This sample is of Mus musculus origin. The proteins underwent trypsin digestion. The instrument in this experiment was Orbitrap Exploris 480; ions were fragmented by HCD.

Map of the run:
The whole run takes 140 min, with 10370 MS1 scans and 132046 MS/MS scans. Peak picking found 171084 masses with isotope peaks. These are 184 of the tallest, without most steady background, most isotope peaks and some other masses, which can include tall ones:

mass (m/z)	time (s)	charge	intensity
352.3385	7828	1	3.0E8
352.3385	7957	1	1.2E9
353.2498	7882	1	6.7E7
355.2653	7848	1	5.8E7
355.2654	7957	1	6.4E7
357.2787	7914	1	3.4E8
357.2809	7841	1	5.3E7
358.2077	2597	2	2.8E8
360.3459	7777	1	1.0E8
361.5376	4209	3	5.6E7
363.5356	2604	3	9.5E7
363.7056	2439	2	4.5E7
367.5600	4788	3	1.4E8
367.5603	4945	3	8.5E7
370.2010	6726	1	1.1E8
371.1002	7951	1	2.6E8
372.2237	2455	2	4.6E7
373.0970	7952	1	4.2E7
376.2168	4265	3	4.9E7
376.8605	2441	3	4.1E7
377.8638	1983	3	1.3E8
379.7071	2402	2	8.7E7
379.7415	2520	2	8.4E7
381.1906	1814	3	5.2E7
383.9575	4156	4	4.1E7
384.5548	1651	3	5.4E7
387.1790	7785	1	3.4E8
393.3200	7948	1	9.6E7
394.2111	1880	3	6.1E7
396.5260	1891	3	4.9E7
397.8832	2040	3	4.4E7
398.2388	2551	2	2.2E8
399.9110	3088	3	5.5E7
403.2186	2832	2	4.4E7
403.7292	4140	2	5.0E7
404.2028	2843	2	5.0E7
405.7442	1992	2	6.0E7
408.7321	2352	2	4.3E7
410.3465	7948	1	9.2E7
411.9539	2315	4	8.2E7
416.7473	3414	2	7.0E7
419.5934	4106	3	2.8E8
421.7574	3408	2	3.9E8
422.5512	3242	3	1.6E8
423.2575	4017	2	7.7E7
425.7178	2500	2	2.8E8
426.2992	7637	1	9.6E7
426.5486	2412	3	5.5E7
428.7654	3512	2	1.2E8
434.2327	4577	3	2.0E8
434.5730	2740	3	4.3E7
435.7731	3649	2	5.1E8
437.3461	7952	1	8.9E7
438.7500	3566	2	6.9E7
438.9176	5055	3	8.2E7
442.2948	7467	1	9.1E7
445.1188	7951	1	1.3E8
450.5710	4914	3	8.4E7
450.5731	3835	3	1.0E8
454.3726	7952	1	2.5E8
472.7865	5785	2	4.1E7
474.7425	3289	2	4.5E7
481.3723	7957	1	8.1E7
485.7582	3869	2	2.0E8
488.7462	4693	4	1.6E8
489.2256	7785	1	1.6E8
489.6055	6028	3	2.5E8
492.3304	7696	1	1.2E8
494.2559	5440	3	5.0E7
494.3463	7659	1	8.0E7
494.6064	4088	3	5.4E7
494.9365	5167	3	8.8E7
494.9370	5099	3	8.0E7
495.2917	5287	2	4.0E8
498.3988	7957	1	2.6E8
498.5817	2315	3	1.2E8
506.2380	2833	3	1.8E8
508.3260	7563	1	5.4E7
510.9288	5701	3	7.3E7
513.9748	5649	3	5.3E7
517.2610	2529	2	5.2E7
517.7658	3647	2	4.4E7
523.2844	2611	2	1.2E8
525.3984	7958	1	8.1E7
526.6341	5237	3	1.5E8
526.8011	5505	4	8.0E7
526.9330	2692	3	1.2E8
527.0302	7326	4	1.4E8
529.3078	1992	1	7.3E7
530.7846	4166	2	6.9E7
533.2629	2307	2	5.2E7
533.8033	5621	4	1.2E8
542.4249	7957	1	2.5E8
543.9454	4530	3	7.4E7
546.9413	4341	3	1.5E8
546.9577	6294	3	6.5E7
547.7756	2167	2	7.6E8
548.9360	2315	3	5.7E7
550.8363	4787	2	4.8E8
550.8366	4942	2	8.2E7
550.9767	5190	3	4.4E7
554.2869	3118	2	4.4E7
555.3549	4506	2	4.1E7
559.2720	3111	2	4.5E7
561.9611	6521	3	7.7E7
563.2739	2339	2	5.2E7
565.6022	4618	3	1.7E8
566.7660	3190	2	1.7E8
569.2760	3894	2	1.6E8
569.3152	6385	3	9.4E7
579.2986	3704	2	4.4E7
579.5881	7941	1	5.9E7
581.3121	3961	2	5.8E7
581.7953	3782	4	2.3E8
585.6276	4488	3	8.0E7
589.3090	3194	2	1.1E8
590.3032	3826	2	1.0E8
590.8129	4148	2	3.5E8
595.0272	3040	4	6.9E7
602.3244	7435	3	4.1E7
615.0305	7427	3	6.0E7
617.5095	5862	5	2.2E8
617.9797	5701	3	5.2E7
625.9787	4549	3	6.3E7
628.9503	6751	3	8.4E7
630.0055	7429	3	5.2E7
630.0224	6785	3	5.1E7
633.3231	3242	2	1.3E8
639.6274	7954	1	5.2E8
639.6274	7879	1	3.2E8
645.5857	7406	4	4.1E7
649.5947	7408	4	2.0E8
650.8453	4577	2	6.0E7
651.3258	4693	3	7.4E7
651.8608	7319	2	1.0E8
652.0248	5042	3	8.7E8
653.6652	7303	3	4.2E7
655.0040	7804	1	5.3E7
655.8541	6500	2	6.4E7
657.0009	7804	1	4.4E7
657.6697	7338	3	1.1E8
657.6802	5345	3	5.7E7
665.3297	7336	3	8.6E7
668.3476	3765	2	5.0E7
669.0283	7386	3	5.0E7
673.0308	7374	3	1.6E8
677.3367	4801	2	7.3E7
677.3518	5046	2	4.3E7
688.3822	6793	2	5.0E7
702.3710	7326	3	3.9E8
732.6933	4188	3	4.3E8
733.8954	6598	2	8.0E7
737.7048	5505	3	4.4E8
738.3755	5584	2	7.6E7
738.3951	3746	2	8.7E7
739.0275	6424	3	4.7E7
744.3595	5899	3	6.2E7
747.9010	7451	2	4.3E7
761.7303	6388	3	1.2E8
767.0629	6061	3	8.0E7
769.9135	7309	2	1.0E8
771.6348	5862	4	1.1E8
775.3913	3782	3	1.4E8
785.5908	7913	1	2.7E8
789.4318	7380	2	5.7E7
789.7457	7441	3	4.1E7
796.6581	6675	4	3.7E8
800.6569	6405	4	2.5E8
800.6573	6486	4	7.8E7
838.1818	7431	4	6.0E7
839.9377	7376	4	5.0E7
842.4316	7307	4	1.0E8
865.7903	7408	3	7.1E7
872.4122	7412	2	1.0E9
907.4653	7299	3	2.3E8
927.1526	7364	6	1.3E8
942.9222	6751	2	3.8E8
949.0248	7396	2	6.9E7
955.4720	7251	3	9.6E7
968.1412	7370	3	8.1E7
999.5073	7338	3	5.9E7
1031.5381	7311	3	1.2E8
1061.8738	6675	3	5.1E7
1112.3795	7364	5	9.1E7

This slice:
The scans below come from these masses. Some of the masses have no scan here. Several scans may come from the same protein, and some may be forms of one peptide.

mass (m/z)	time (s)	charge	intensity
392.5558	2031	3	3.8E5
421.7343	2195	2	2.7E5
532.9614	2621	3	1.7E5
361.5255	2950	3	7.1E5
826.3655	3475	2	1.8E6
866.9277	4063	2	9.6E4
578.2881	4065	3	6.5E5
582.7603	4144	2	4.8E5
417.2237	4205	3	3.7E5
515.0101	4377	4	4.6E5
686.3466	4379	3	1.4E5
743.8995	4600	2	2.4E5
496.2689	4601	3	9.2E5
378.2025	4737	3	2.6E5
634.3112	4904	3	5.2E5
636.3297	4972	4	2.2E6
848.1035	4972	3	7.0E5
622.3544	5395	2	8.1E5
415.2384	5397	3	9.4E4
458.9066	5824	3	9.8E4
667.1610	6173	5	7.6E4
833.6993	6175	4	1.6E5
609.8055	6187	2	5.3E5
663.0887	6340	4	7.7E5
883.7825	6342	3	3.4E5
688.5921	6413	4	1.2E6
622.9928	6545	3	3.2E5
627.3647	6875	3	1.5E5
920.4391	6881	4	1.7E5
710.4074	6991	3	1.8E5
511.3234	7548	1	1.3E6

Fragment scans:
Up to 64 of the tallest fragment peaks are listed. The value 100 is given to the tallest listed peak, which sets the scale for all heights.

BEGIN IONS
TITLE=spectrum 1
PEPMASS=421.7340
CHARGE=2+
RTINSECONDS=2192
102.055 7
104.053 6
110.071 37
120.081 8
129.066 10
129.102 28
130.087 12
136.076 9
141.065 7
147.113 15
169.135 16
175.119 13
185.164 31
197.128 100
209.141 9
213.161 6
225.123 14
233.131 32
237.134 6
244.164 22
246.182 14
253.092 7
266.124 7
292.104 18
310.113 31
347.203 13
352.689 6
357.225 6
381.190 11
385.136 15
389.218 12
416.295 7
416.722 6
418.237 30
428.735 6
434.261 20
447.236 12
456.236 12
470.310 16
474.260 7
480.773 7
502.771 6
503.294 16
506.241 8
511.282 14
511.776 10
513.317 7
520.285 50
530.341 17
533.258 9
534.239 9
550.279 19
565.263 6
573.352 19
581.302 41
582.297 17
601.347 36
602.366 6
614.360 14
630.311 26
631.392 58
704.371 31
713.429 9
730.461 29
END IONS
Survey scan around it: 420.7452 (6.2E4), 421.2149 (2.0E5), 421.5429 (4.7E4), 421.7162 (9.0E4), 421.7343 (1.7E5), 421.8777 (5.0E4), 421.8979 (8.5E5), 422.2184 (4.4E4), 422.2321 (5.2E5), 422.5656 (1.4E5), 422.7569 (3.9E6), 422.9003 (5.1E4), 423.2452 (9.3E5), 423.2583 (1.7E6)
Candidates:
- LVPDGDVK [90%]
Peak labels: 129.102 -> y1-H2O+ | 130.087 -> y1-NH3+ | 147.113 -> y1+ | 185.164 -> a2+ | 213.161 -> b2+ | 246.182 -> y2+ | 418.237 -> y4+ | 533.258 -> y5+ | 630.311 -> y6+

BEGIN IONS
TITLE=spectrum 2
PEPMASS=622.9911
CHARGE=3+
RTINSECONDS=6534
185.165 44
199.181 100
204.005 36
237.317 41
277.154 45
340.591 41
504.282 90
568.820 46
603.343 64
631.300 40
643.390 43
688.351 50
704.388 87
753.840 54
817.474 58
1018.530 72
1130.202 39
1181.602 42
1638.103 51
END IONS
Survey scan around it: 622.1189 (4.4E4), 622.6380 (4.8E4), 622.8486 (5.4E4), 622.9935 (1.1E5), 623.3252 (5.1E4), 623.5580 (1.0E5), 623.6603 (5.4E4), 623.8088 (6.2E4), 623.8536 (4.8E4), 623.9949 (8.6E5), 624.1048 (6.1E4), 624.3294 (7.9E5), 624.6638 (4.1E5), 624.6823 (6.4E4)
Candidates:
- IYITDGQMQLTVLTDR [90%]
Peak labels: 277.154 -> b2+ | 603.343 -> y5+ | 704.388 -> y6+ | 817.474 -> y7+

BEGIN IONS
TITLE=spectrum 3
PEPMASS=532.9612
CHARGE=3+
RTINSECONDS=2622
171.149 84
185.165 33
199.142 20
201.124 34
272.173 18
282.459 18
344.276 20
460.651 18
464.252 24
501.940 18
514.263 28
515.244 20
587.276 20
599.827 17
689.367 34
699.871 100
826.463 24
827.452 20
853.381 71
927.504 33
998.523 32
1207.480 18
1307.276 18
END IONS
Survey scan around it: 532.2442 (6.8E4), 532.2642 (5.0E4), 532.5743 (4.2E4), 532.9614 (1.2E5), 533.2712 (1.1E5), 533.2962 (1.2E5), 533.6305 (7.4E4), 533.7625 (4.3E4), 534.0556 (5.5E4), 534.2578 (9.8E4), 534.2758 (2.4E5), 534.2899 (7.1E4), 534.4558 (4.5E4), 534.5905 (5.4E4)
Candidates:
- VVAESLATHSGRLEK [90%]
Peak labels: 171.149 -> a2+ | 199.142 -> b2+ | 201.124 -> int(SL) | 464.252 -> y8++ | 599.827 -> y11++ | 699.871 -> y13++ | 826.463 -> y7+ | 927.504 -> y8+ | 998.523 -> y9+

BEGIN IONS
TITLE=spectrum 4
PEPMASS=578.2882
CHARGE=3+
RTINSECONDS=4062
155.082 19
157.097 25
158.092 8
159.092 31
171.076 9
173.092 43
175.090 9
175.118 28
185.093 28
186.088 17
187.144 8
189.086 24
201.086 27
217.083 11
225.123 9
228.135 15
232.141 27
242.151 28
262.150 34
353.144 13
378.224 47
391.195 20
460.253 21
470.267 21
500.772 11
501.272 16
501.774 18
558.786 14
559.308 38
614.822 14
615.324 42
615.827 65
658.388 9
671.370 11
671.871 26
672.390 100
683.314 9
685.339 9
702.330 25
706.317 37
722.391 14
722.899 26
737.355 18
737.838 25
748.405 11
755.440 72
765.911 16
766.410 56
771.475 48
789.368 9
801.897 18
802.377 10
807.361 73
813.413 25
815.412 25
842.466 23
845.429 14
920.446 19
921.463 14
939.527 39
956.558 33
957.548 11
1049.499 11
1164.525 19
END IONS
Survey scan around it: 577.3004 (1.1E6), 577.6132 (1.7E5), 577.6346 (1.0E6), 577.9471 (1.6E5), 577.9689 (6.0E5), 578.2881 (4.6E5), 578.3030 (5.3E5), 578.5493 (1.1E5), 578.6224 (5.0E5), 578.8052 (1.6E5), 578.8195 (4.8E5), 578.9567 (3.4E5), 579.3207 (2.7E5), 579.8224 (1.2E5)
Candidates:
- LQQAKDEITEWESR [99%]
Peak labels: 158.092 -> y1-NH3+ | 159.092 -> W immonium | 175.118 -> y1+ | 225.123 -> b2-NH3+ | 242.151 -> b2+ | 262.150 -> y2+ | 391.195 -> y3+ | 706.317 -> y5+ | 737.355 -> y12-H2O++ | 737.838 -> y12-NH3++ | 789.368 -> y6-H2O+ | 807.361 -> y6+ | 813.413 -> b7+ | 920.446 -> y7+ | 1049.499 -> y8+ | 1164.525 -> y9+

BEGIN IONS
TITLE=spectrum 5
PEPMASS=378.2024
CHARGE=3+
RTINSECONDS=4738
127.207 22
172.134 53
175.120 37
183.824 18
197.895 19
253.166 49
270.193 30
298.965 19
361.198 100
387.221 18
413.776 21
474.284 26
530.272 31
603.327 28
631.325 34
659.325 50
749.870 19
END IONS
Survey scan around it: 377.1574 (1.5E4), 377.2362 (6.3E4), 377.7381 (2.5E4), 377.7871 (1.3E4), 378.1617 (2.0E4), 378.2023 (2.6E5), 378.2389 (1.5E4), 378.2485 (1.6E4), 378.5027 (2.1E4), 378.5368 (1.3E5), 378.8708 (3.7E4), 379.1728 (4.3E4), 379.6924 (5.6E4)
Candidates:
- LRMEELWR [99%]
Peak labels: 175.120 -> y1+ | 253.166 -> b2-NH3+ | 270.193 -> b2+ | 361.198 -> y2+ | 474.284 -> y3+ | 530.272 -> b4+ | 603.327 -> y4+ | 631.325 -> a5+ | 659.325 -> b5+

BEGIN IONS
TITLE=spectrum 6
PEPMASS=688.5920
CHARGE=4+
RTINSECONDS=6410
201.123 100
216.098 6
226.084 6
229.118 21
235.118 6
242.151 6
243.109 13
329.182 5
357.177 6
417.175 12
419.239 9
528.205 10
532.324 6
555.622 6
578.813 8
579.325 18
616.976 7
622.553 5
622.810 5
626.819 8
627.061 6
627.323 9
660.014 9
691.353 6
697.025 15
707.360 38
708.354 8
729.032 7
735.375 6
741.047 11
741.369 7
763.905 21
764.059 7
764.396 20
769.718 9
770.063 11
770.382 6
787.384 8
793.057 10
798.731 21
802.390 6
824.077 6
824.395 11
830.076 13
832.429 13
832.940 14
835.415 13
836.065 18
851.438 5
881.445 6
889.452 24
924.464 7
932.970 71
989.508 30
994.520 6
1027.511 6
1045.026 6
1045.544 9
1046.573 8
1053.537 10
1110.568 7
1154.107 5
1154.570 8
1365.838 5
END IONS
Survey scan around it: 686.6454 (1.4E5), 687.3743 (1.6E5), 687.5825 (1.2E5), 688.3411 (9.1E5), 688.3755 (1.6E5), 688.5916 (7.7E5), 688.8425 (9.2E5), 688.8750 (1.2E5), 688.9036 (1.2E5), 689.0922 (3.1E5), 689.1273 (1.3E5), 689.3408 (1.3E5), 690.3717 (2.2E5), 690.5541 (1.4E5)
Candidates:
- DLQSSNQLSNHISSLFREDQIYR as its M+1 isotope [90%]
Peak labels: 201.123 -> a2+ | 216.098 -> int(QS) | 229.118 -> b2+ | 242.151 -> int(LQ) | 243.109 -> int(NQ) | 329.182 -> a3+ | 357.177 -> b3+ | 417.175 -> int(QSSN) | 579.325 -> y4+ | 660.014 -> y16+++ | 707.360 -> y11++ | 763.905 -> y12++ | 769.718 -> y19+++ | 798.731 -> y20+++ | 832.429 -> y13++ | 889.452 -> y14++ | 924.464 -> y15-NH3++ | 932.970 -> y15++ | 989.508 -> y16++ | 1045.026 -> y17-NH3++ | 1053.537 -> y17++ | 1110.568 -> y18++

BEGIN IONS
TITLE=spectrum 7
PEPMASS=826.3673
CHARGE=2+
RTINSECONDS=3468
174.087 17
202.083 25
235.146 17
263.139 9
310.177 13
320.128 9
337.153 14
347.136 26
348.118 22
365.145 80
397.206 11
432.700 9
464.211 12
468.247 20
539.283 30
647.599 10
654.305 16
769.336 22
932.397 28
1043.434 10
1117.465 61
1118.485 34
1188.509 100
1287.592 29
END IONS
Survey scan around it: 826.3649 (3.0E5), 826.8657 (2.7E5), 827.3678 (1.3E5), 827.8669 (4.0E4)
Candidates:
- NSYVAGQYDDAASYK [99%]
Peak labels: 174.087 -> a2+ | 202.083 -> b2+ | 235.146 -> int(YV-CO) | 263.139 -> int(YV) | 310.177 -> y2+ | 337.153 -> a3+ | 347.136 -> b3-H2O+ | 348.118 -> b3-NH3+ | 365.145 -> b3+ | 397.206 -> y3+ | 464.211 -> b4+ | 468.247 -> y4+ | 539.283 -> y5+ | 654.305 -> y6+ | 769.336 -> y7+ | 932.397 -> y8+ | 1043.434 -> y9-NH3+ | 1117.465 -> y10+ | 1188.509 -> y11+ | 1287.592 -> y12+

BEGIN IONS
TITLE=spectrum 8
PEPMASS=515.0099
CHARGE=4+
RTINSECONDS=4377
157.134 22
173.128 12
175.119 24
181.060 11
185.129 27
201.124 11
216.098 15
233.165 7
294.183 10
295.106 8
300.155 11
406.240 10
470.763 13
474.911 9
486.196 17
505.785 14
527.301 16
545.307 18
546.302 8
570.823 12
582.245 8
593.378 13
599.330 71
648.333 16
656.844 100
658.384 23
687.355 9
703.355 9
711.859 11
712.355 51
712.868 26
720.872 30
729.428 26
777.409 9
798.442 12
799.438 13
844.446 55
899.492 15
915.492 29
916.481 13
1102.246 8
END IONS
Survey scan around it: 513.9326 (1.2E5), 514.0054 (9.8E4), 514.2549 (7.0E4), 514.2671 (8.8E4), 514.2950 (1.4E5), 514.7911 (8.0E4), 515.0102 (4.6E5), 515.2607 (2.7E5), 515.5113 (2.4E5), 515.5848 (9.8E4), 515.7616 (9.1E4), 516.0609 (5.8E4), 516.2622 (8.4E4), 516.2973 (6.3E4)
Candidates:
- SQGGSSLQDGSLELMVHRR [99%]
Peak labels: 173.128 -> int(SL-CO) | 175.119 -> y1+ | 201.124 -> int(SL) | 216.098 -> b2+ | 406.240 -> y6++ | 470.763 -> y7++ | 486.196 -> b6-H2O+ | 527.301 -> y8++ | 570.823 -> y9++ | 599.330 -> y10++ | 648.333 -> y11-NH3++ | 656.844 -> y11++ | 712.355 -> y12-NH3++ | 720.872 -> y12++ | 777.409 -> y13++
Probably co-isolated: LADALQELR [z=2] - 185.129 -> b2+ | 300.155 -> b3+ | 545.307 -> y4+ | 729.428 -> y6+ | 915.492 -> y8+

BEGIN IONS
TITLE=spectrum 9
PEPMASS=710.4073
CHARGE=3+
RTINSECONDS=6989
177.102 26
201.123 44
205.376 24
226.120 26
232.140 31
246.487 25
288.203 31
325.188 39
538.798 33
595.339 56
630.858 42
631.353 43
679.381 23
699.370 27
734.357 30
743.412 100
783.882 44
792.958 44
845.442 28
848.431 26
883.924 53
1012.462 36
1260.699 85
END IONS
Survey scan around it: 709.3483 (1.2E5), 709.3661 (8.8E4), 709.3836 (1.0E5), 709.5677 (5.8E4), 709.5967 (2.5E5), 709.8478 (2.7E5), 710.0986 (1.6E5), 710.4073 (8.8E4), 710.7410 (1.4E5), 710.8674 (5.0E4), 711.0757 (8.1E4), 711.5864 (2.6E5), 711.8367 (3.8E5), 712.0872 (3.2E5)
Candidates:
- HRLLAEQEVLAPQVVLSLGG [90%]
Peak labels: 201.123 -> int(LS) | 226.120 -> int(PQ) | 325.188 -> int(PQV) | 538.798 -> b9++ | 595.339 -> b10++ | 630.858 -> b11++ | 679.381 -> b12++ | 743.412 -> b13++ | 792.958 -> b14++ | 1260.699 -> b11+

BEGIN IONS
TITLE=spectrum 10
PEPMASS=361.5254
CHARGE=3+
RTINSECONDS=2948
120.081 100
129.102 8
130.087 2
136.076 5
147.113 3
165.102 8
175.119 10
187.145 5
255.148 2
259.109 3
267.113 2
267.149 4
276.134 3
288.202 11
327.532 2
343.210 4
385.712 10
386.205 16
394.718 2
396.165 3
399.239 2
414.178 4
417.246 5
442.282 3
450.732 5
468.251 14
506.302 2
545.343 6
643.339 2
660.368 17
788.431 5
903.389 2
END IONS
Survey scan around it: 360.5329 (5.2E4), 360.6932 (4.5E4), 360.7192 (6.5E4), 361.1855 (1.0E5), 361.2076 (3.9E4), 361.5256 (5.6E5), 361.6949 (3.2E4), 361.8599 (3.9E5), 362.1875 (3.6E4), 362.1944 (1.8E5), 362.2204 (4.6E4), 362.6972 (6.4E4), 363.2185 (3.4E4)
Candidates:
- FFQDKELR [99%]
Peak labels: 120.081 -> F immonium | 175.119 -> y1+ | 267.149 -> a2+ | 276.134 -> int(FQ) | 288.202 -> y2+ | 385.712 -> y6-H2O++ | 386.205 -> y6-NH3++ | 394.718 -> y6++ | 399.239 -> y3-H2O+ | 417.246 -> y3+ | 468.251 -> y7++ | 545.343 -> y4+ | 643.339 -> y5-NH3+ | 660.368 -> y5+ | 788.431 -> y6+

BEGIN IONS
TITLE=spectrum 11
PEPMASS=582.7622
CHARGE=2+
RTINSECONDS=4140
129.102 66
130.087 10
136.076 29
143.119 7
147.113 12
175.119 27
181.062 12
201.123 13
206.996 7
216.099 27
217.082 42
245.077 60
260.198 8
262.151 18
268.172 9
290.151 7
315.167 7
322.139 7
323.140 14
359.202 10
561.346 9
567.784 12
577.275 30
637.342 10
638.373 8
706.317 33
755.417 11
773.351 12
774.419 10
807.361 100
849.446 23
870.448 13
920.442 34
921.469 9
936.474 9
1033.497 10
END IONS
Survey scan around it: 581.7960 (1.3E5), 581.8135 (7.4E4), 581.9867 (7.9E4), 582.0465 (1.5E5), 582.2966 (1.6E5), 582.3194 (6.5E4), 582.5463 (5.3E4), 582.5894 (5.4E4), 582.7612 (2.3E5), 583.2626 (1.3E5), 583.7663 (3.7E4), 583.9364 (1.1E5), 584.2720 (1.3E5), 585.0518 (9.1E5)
Against scan 4, the neutral mass is about 568.33 Da lighter. Recurring here: that scan's y1+, y2+, y5+, y6+ and y7+. Shifted by that mass: scan 4's b7+ to 245.077 (b2+ here).
Candidates:
- DEITEWESR [99%]
Peak labels: 175.119 -> y1+ | 217.082 -> a2+ | 245.077 -> b2+ | 262.151 -> y2+ | 577.275 -> y4+ | 706.317 -> y5+ | 807.361 -> y6+ | 920.442 -> y7+

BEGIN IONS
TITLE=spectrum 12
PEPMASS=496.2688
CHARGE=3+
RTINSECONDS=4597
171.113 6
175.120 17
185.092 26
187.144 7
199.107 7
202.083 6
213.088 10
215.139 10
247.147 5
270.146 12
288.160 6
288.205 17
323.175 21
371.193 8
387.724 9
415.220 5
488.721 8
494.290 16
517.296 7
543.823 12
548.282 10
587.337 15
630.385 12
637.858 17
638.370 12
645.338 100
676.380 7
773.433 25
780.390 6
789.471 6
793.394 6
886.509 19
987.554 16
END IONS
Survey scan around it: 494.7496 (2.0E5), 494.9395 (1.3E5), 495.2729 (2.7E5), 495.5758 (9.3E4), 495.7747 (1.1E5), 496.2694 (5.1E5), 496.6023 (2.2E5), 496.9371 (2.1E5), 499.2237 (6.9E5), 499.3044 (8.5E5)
Candidates:
- DPTSVTLKPMEIR [99%]
Peak labels: 171.113 -> int(PT-CO) | 175.120 -> y1+ | 185.092 -> a2+ | 187.144 -> int(TL-CO) | 199.107 -> int(PT) | 213.088 -> b2+ | 215.139 -> int(TL) | 288.205 -> y2+ | 323.175 -> y5++ | 494.290 -> y8++ | 543.823 -> y9++ | 548.282 -> y4+ | 587.337 -> y10++ | 637.858 -> y11++ | 645.338 -> y5+ | 773.433 -> y6+ | 886.509 -> y7+ | 987.554 -> y8+

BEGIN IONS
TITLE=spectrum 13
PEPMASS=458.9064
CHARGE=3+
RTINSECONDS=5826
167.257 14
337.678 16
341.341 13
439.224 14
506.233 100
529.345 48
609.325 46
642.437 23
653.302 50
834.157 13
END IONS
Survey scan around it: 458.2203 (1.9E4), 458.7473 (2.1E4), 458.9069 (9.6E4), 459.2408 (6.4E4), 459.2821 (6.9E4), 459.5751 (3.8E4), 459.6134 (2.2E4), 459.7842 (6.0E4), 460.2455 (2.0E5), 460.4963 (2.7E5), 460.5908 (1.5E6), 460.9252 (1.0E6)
Candidates:
- RFSDFLGLYEK [90%]
Peak labels: 439.224 -> y3+ | 506.233 -> b4+ | 609.325 -> y5+ | 653.302 -> b5+

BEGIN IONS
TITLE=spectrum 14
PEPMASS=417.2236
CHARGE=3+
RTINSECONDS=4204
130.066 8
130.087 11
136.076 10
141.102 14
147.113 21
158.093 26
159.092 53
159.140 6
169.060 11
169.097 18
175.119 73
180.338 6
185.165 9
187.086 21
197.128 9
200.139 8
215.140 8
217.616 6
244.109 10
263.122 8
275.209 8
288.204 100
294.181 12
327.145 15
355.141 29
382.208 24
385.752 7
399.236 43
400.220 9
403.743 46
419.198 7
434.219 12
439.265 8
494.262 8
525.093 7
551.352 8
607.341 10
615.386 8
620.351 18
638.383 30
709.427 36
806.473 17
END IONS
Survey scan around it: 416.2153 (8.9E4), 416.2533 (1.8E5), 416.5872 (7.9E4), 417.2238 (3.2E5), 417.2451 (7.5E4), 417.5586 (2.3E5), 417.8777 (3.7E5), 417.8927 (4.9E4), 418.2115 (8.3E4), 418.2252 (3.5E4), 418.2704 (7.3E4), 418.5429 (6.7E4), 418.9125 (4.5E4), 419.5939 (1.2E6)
Candidates:
- EGWAPASYLKK [99%]
Peak labels: 130.087 -> y1-NH3+ | 136.076 -> Y immonium | 147.113 -> y1+ | 159.092 -> W immonium | 169.060 -> b2-H2O+ | 275.209 -> y2+ | 355.141 -> b3-H2O+ | 403.743 -> y7++ | 439.265 -> y8++ | 551.352 -> y4+ | 638.383 -> y5+ | 709.427 -> y6+ | 806.473 -> y7+

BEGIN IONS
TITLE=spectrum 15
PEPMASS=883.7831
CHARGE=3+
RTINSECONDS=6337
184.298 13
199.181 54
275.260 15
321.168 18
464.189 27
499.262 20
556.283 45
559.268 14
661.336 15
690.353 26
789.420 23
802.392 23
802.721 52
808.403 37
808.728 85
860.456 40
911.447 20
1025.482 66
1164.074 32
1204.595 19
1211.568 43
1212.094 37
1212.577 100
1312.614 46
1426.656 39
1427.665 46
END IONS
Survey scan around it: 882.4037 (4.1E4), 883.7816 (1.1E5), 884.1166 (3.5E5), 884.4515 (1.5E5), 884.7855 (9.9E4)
Candidates:
- LLPGGHDLLVAHNTWNSYQNMLR [90%]
Peak labels: 199.181 -> a2+ | 464.189 -> int(PGGHD) | 661.336 -> y5+ | 690.353 -> b7+ | 911.447 -> y7+ | 1025.482 -> y8+ | 1211.568 -> y9+ | 1212.094 -> y21++ | 1312.614 -> y10+ | 1426.656 -> y11+ | 1427.665 -> y11+ isotope

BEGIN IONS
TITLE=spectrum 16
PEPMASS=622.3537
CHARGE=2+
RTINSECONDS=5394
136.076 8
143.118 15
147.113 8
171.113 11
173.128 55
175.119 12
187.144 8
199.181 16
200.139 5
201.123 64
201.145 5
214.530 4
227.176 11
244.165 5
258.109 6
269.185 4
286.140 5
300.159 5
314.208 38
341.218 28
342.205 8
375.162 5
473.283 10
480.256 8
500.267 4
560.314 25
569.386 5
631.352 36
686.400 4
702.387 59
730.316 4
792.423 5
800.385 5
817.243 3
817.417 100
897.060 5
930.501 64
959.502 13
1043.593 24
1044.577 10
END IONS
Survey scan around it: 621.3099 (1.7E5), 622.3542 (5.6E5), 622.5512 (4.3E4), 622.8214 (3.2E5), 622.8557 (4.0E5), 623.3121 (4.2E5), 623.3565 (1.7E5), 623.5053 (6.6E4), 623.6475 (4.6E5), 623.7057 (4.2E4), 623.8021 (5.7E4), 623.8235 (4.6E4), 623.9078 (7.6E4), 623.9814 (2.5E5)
Candidates:
- SLLLDAASGQLR [99%]
Peak labels: 173.128 -> a2+ | 175.119 -> y1+ | 199.181 -> int(LL-CO) | 201.123 -> b2+ | 227.176 -> int(LL) | 258.109 -> int(DAA) | 314.208 -> b3+ | 473.283 -> y4+ | 560.314 -> y5+ | 631.352 -> y6+ | 702.387 -> y7+ | 800.385 -> y8-NH3+ | 817.417 -> y8+ | 930.501 -> y9+ | 1043.593 -> y10+

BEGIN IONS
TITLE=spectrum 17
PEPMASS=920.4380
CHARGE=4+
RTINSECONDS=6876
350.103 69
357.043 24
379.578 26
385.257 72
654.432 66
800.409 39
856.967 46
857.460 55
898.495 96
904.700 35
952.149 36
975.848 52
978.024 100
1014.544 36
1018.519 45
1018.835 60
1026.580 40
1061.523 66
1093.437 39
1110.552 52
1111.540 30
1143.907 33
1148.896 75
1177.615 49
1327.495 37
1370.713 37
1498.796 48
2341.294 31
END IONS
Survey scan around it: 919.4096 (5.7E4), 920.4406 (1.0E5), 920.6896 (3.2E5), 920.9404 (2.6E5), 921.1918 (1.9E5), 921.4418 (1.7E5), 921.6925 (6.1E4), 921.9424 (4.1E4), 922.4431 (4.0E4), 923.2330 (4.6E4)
Candidates:
- SM[+15.9949]DFEEAERSEPTQALELTEDDIKEDGIVPLR [90%]
Peak labels: 350.103 -> b3+ | 385.257 -> y3+ | 654.432 -> y6+ | 800.409 -> y14++ | 856.967 -> y15++ | 898.495 -> y8+ | 978.024 -> y17++ | 1018.519 -> y27+++ | 1026.580 -> y9+ | 1061.523 -> y28+++ | 1093.437 -> b9-H2O+ | 1110.552 -> y29+++ | 1148.896 -> y30+++ | 1327.495 -> b11+ | 1498.796 -> y13+

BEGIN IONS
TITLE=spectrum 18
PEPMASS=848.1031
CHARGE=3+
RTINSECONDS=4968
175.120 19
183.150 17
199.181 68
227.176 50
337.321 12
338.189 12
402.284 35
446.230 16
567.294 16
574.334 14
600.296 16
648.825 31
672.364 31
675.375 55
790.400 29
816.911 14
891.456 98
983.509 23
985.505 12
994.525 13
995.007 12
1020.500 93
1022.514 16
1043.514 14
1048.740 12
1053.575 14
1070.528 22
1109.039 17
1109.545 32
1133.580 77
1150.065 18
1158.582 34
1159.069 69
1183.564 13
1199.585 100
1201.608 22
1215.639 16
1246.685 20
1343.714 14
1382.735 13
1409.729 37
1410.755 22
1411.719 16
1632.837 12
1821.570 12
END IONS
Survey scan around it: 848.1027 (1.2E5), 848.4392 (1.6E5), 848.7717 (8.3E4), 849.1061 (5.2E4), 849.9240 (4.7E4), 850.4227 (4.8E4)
Candidates:
- LLVDDDRGVSEPLLETDTGDKVR [99%]
Peak labels: 175.120 -> y1+ | 199.181 -> a2+ | 227.176 -> b2+ | 338.189 -> y6++ | 402.284 -> y3+ | 446.230 -> y8++ | 567.294 -> y10++ | 574.334 -> y5+ | 600.296 -> b11++ | 648.825 -> b12++ | 672.364 -> y12++ | 675.375 -> y6+ | 790.400 -> y7+ | 891.456 -> y8+ | 983.509 -> b9+ | 985.505 -> y18-NH3++ | 1020.500 -> y9+ | 1070.528 -> b10+ | 1109.039 -> y20++ | 1109.545 -> y20++ isotope | 1133.580 -> y10+ | 1150.065 -> y21-NH3++ | 1158.582 -> y21++ | 1199.585 -> b11+ | 1246.685 -> y11+ | 1343.714 -> y12+ | 1409.729 -> b13+

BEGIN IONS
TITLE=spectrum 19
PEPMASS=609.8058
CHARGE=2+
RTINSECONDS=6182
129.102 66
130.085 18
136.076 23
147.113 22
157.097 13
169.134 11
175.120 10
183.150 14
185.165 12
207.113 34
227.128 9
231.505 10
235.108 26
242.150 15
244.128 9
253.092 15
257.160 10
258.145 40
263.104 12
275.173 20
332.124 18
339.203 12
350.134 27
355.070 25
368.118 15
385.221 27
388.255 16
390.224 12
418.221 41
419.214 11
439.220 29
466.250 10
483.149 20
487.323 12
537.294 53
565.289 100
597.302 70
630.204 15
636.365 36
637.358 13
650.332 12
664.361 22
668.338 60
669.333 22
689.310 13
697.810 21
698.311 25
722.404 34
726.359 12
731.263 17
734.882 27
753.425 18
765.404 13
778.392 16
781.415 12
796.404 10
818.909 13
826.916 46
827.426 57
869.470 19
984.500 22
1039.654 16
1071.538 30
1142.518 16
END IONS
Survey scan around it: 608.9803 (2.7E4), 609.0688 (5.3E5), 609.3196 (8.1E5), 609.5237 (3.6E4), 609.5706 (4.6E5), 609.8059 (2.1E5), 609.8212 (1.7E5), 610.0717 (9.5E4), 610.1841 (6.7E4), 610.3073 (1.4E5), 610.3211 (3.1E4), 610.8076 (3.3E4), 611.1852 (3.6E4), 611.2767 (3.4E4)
Candidates:
- FSDFLGLYEK [99%]
Peak labels: 129.102 -> y1-H2O+ | 130.085 -> y1-NH3+ | 136.076 -> Y immonium | 147.113 -> y1+ | 207.113 -> a2+ | 235.108 -> b2+ | 258.145 -> y2-H2O+ | 332.124 -> b3-H2O+ | 350.134 -> b3+ | 439.220 -> y3+ | 722.404 -> y6+ | 869.470 -> y7+ | 984.500 -> y8+ | 1071.538 -> y9+

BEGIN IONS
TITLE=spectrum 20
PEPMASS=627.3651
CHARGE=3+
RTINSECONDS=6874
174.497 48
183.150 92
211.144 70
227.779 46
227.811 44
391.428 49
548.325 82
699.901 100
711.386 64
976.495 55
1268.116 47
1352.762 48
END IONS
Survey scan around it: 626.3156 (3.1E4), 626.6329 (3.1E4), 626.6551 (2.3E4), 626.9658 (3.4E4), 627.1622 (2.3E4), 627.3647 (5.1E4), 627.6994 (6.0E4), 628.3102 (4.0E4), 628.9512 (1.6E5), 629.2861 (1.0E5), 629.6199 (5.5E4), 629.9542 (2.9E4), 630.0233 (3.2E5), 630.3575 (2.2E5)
Candidates:
- LPLSAPVLLQHYPLYR [90%]
Peak labels: 183.150 -> a2+ | 211.144 -> b2+ | 548.325 -> y4+ | 699.901 -> y11++ | 711.386 -> y5+ | 976.495 -> y7+

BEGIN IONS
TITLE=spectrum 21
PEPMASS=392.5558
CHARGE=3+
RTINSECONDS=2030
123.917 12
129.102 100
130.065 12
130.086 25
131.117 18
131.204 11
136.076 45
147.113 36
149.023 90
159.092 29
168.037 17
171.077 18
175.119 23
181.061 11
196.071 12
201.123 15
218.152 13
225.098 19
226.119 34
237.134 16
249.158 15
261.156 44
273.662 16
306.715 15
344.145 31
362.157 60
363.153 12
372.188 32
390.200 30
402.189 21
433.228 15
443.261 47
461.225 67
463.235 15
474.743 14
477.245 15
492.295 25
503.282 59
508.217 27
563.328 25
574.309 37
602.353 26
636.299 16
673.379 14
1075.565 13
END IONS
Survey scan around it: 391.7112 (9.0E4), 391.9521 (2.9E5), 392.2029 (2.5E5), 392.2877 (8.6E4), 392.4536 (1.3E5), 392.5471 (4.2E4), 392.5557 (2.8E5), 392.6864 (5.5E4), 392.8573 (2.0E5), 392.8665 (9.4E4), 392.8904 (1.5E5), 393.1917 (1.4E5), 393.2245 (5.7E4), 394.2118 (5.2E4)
Candidates:
- SHHVLVIENK [99%]
Peak labels: 129.102 -> y1-H2O+ | 130.086 -> y1-NH3+ | 147.113 -> y1+ | 225.098 -> b2+ | 261.156 -> y2+ | 344.145 -> b3-H2O+ | 362.157 -> b3+ | 372.188 -> y3-H2O+ | 390.200 -> y3+ | 433.228 -> a4+ | 461.225 -> b4+ | 503.282 -> y4+ | 574.309 -> b5+ | 602.353 -> y5+ | 673.379 -> b6+

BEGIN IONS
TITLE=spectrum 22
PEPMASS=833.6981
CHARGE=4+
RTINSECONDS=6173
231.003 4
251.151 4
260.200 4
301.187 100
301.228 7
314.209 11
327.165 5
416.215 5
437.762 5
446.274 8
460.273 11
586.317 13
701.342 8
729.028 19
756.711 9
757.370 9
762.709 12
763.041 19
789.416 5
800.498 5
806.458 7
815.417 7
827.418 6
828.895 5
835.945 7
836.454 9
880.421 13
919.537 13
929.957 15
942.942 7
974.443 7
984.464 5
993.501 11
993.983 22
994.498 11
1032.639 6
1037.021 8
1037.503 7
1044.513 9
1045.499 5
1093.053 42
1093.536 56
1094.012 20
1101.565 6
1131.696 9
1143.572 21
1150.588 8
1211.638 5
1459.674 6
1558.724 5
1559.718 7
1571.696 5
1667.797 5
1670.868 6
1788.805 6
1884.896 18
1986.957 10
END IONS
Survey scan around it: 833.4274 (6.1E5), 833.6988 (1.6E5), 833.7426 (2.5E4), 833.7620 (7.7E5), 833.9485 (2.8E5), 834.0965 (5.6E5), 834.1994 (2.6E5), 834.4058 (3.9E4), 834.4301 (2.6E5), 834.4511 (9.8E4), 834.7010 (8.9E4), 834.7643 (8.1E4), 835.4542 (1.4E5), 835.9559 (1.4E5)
Candidates:
- LHKEIGQLIVQSAEDPEKSDSQVIQDIALK [90%]
Peak labels: 251.151 -> b2+ | 260.200 -> y2+ | 314.209 -> y3-NH3+ | 460.273 -> b8++ | 789.416 -> b7-NH3+ | 800.498 -> y7+ | 806.458 -> b7+ | 835.945 -> y15++ | 836.454 -> y15++ isotope | 919.537 -> b8+ | 993.501 -> y18++ | 1032.639 -> b9+ | 1037.021 -> y19++ | 1131.696 -> b10+ | 1150.588 -> y21++ | 1670.868 -> y15+

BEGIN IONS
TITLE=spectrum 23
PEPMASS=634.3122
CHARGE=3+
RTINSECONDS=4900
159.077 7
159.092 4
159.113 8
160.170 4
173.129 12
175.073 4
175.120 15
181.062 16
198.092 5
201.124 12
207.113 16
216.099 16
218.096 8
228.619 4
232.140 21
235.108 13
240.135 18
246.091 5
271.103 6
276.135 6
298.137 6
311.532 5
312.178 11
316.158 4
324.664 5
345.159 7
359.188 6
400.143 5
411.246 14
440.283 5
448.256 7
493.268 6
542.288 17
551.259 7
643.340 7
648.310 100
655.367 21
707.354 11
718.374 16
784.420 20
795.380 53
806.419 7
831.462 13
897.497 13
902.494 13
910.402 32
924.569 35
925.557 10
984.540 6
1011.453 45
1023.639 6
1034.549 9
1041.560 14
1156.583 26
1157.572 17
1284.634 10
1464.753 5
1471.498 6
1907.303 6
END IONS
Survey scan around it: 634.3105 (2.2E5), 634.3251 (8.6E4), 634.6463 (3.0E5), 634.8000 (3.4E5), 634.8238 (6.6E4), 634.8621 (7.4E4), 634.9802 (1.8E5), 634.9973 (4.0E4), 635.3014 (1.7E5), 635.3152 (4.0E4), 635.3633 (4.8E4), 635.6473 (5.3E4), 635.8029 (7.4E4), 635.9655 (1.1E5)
Candidates:
- SQGGSSLQDGSLELMVHR [99%]
Peak labels: 175.120 -> y1+ | 216.099 -> b2+ | 312.178 -> y2+ | 400.143 -> b5-NH3+ | 411.246 -> y3+ | 542.288 -> y4+ | 655.367 -> y5+ | 784.420 -> y6+ | 897.497 -> y7+ | 984.540 -> y8+ | 1041.560 -> y9+ | 1156.583 -> y10+ | 1284.634 -> y11+
Probably co-isolated: GTVTDFPGFDGR [z=2] - 159.077 -> b2+ | 232.140 -> y2+ | 551.259 -> y5+ | 648.310 -> y6+ | 795.380 -> y7+ | 910.402 -> y8+ | 1011.453 -> y9+

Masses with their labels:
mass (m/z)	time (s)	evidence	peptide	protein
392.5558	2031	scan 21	SHHVLVIENK	Man2b1
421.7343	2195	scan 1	LVPDGDVK	Sh3pxd2b
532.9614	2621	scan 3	VVAESLATHSGRLEK	Ahctf1
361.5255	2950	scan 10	FFQDKELR	Tbc1d5
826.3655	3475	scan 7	NSYVAGQYDDAASYK	G6pdx
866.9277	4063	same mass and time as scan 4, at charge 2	LQQAKDEITEWESR	Snx1
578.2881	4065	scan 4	LQQAKDEITEWESR	Snx1
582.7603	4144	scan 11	DEITEWESR	Snx1
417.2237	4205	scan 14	EGWAPASYLKK	Sh3pxd2b (or a close relative)
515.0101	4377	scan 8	SQGGSSLQDGSLELMVHRR	Man2b1
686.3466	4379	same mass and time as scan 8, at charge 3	SQGGSSLQDGSLELMVHRR	Man2b1
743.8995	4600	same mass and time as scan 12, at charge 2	DPTSVTLKPMEIR	Man2b1
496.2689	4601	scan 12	DPTSVTLKPMEIR	Man2b1
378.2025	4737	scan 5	LRMEELWR	Man2b1
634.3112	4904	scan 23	SQGGSSLQDGSLELMVHR	Man2b1
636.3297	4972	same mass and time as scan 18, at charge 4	LLVDDDRGVSEPLLETDTGDKVR	Man2b1
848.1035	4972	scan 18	LLVDDDRGVSEPLLETDTGDKVR	Man2b1
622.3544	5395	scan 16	SLLLDAASGQLR	Plbd2
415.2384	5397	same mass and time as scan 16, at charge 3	SLLLDAASGQLR	Plbd2
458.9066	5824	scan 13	RFSDFLGLYEK	Snx1
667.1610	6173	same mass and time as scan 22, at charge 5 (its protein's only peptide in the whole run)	LHKEIGQLIVQSAEDPEKSDSQVIQDIALK	Dennd10 (rests on one peptide)
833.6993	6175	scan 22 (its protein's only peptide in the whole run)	LHKEIGQLIVQSAEDPEKSDSQVIQDIALK	Dennd10 (rests on one peptide)
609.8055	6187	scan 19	FSDFLGLYEK	Snx1
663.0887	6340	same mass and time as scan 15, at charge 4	LLPGGHDLLVAHNTWNSYQNMLR	Plbd2
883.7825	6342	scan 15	LLPGGHDLLVAHNTWNSYQNMLR	Plbd2
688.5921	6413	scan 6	DLQSSNQLSNHISSLFREDQIYR as its M+1 isotope	G6pdx (or a close relative)
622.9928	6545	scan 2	IYITDGQMQLTVLTDR	Man2b1
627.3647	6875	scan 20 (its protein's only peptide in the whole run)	LPLSAPVLLQHYPLYR	Mppe1 (rests on one peptide)
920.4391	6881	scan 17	SM[+15.9949]DFEEAERSEPTQALELTEDDIKEDGIVPLR	Txnl1
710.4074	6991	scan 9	HRLLAEQEVLAPQVVLSLGG	Man2b1
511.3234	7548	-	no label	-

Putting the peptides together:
- Scans 1 and 14: 2 peptides of SH3 and PX domain-containing protein 2B (Sh3pxd2b, A2AAY5). These scans cover residues 267-277 and 329-336 of its 908 residues. 1 of the peptides could also come from a close relative.
- Scans 2, 5, 8, 9, 12, 18, 21 and 23: 8 peptides of Lysosomal alpha-mannosidase (Man2b1, O09159). These scans cover residues 233-240, 602-611, 783-840, 857-876 and 987-999 of its 1013 residues.
- Scans 4, 11, 13 and 19: 4 peptides of Sorting nexin-1 (Snx1, Q9WV80). These scans cover residues 186-196 and 446-459 of its 522 residues.
- Scans 6 and 7: 2 peptides of Glucose-6-phosphate 1-dehydrogenase X (G6pdx, Q00612). These scans cover residues 105-119 and 176-198 of its 515 residues. 1 of the peptides could also come from a close relative.
- Scans 15 and 16: 2 peptides of Putative phospholipase B-like 2 (Plbd2, Q3TCN2). These scans cover residues 68-79 and 255-277 of its 594 residues.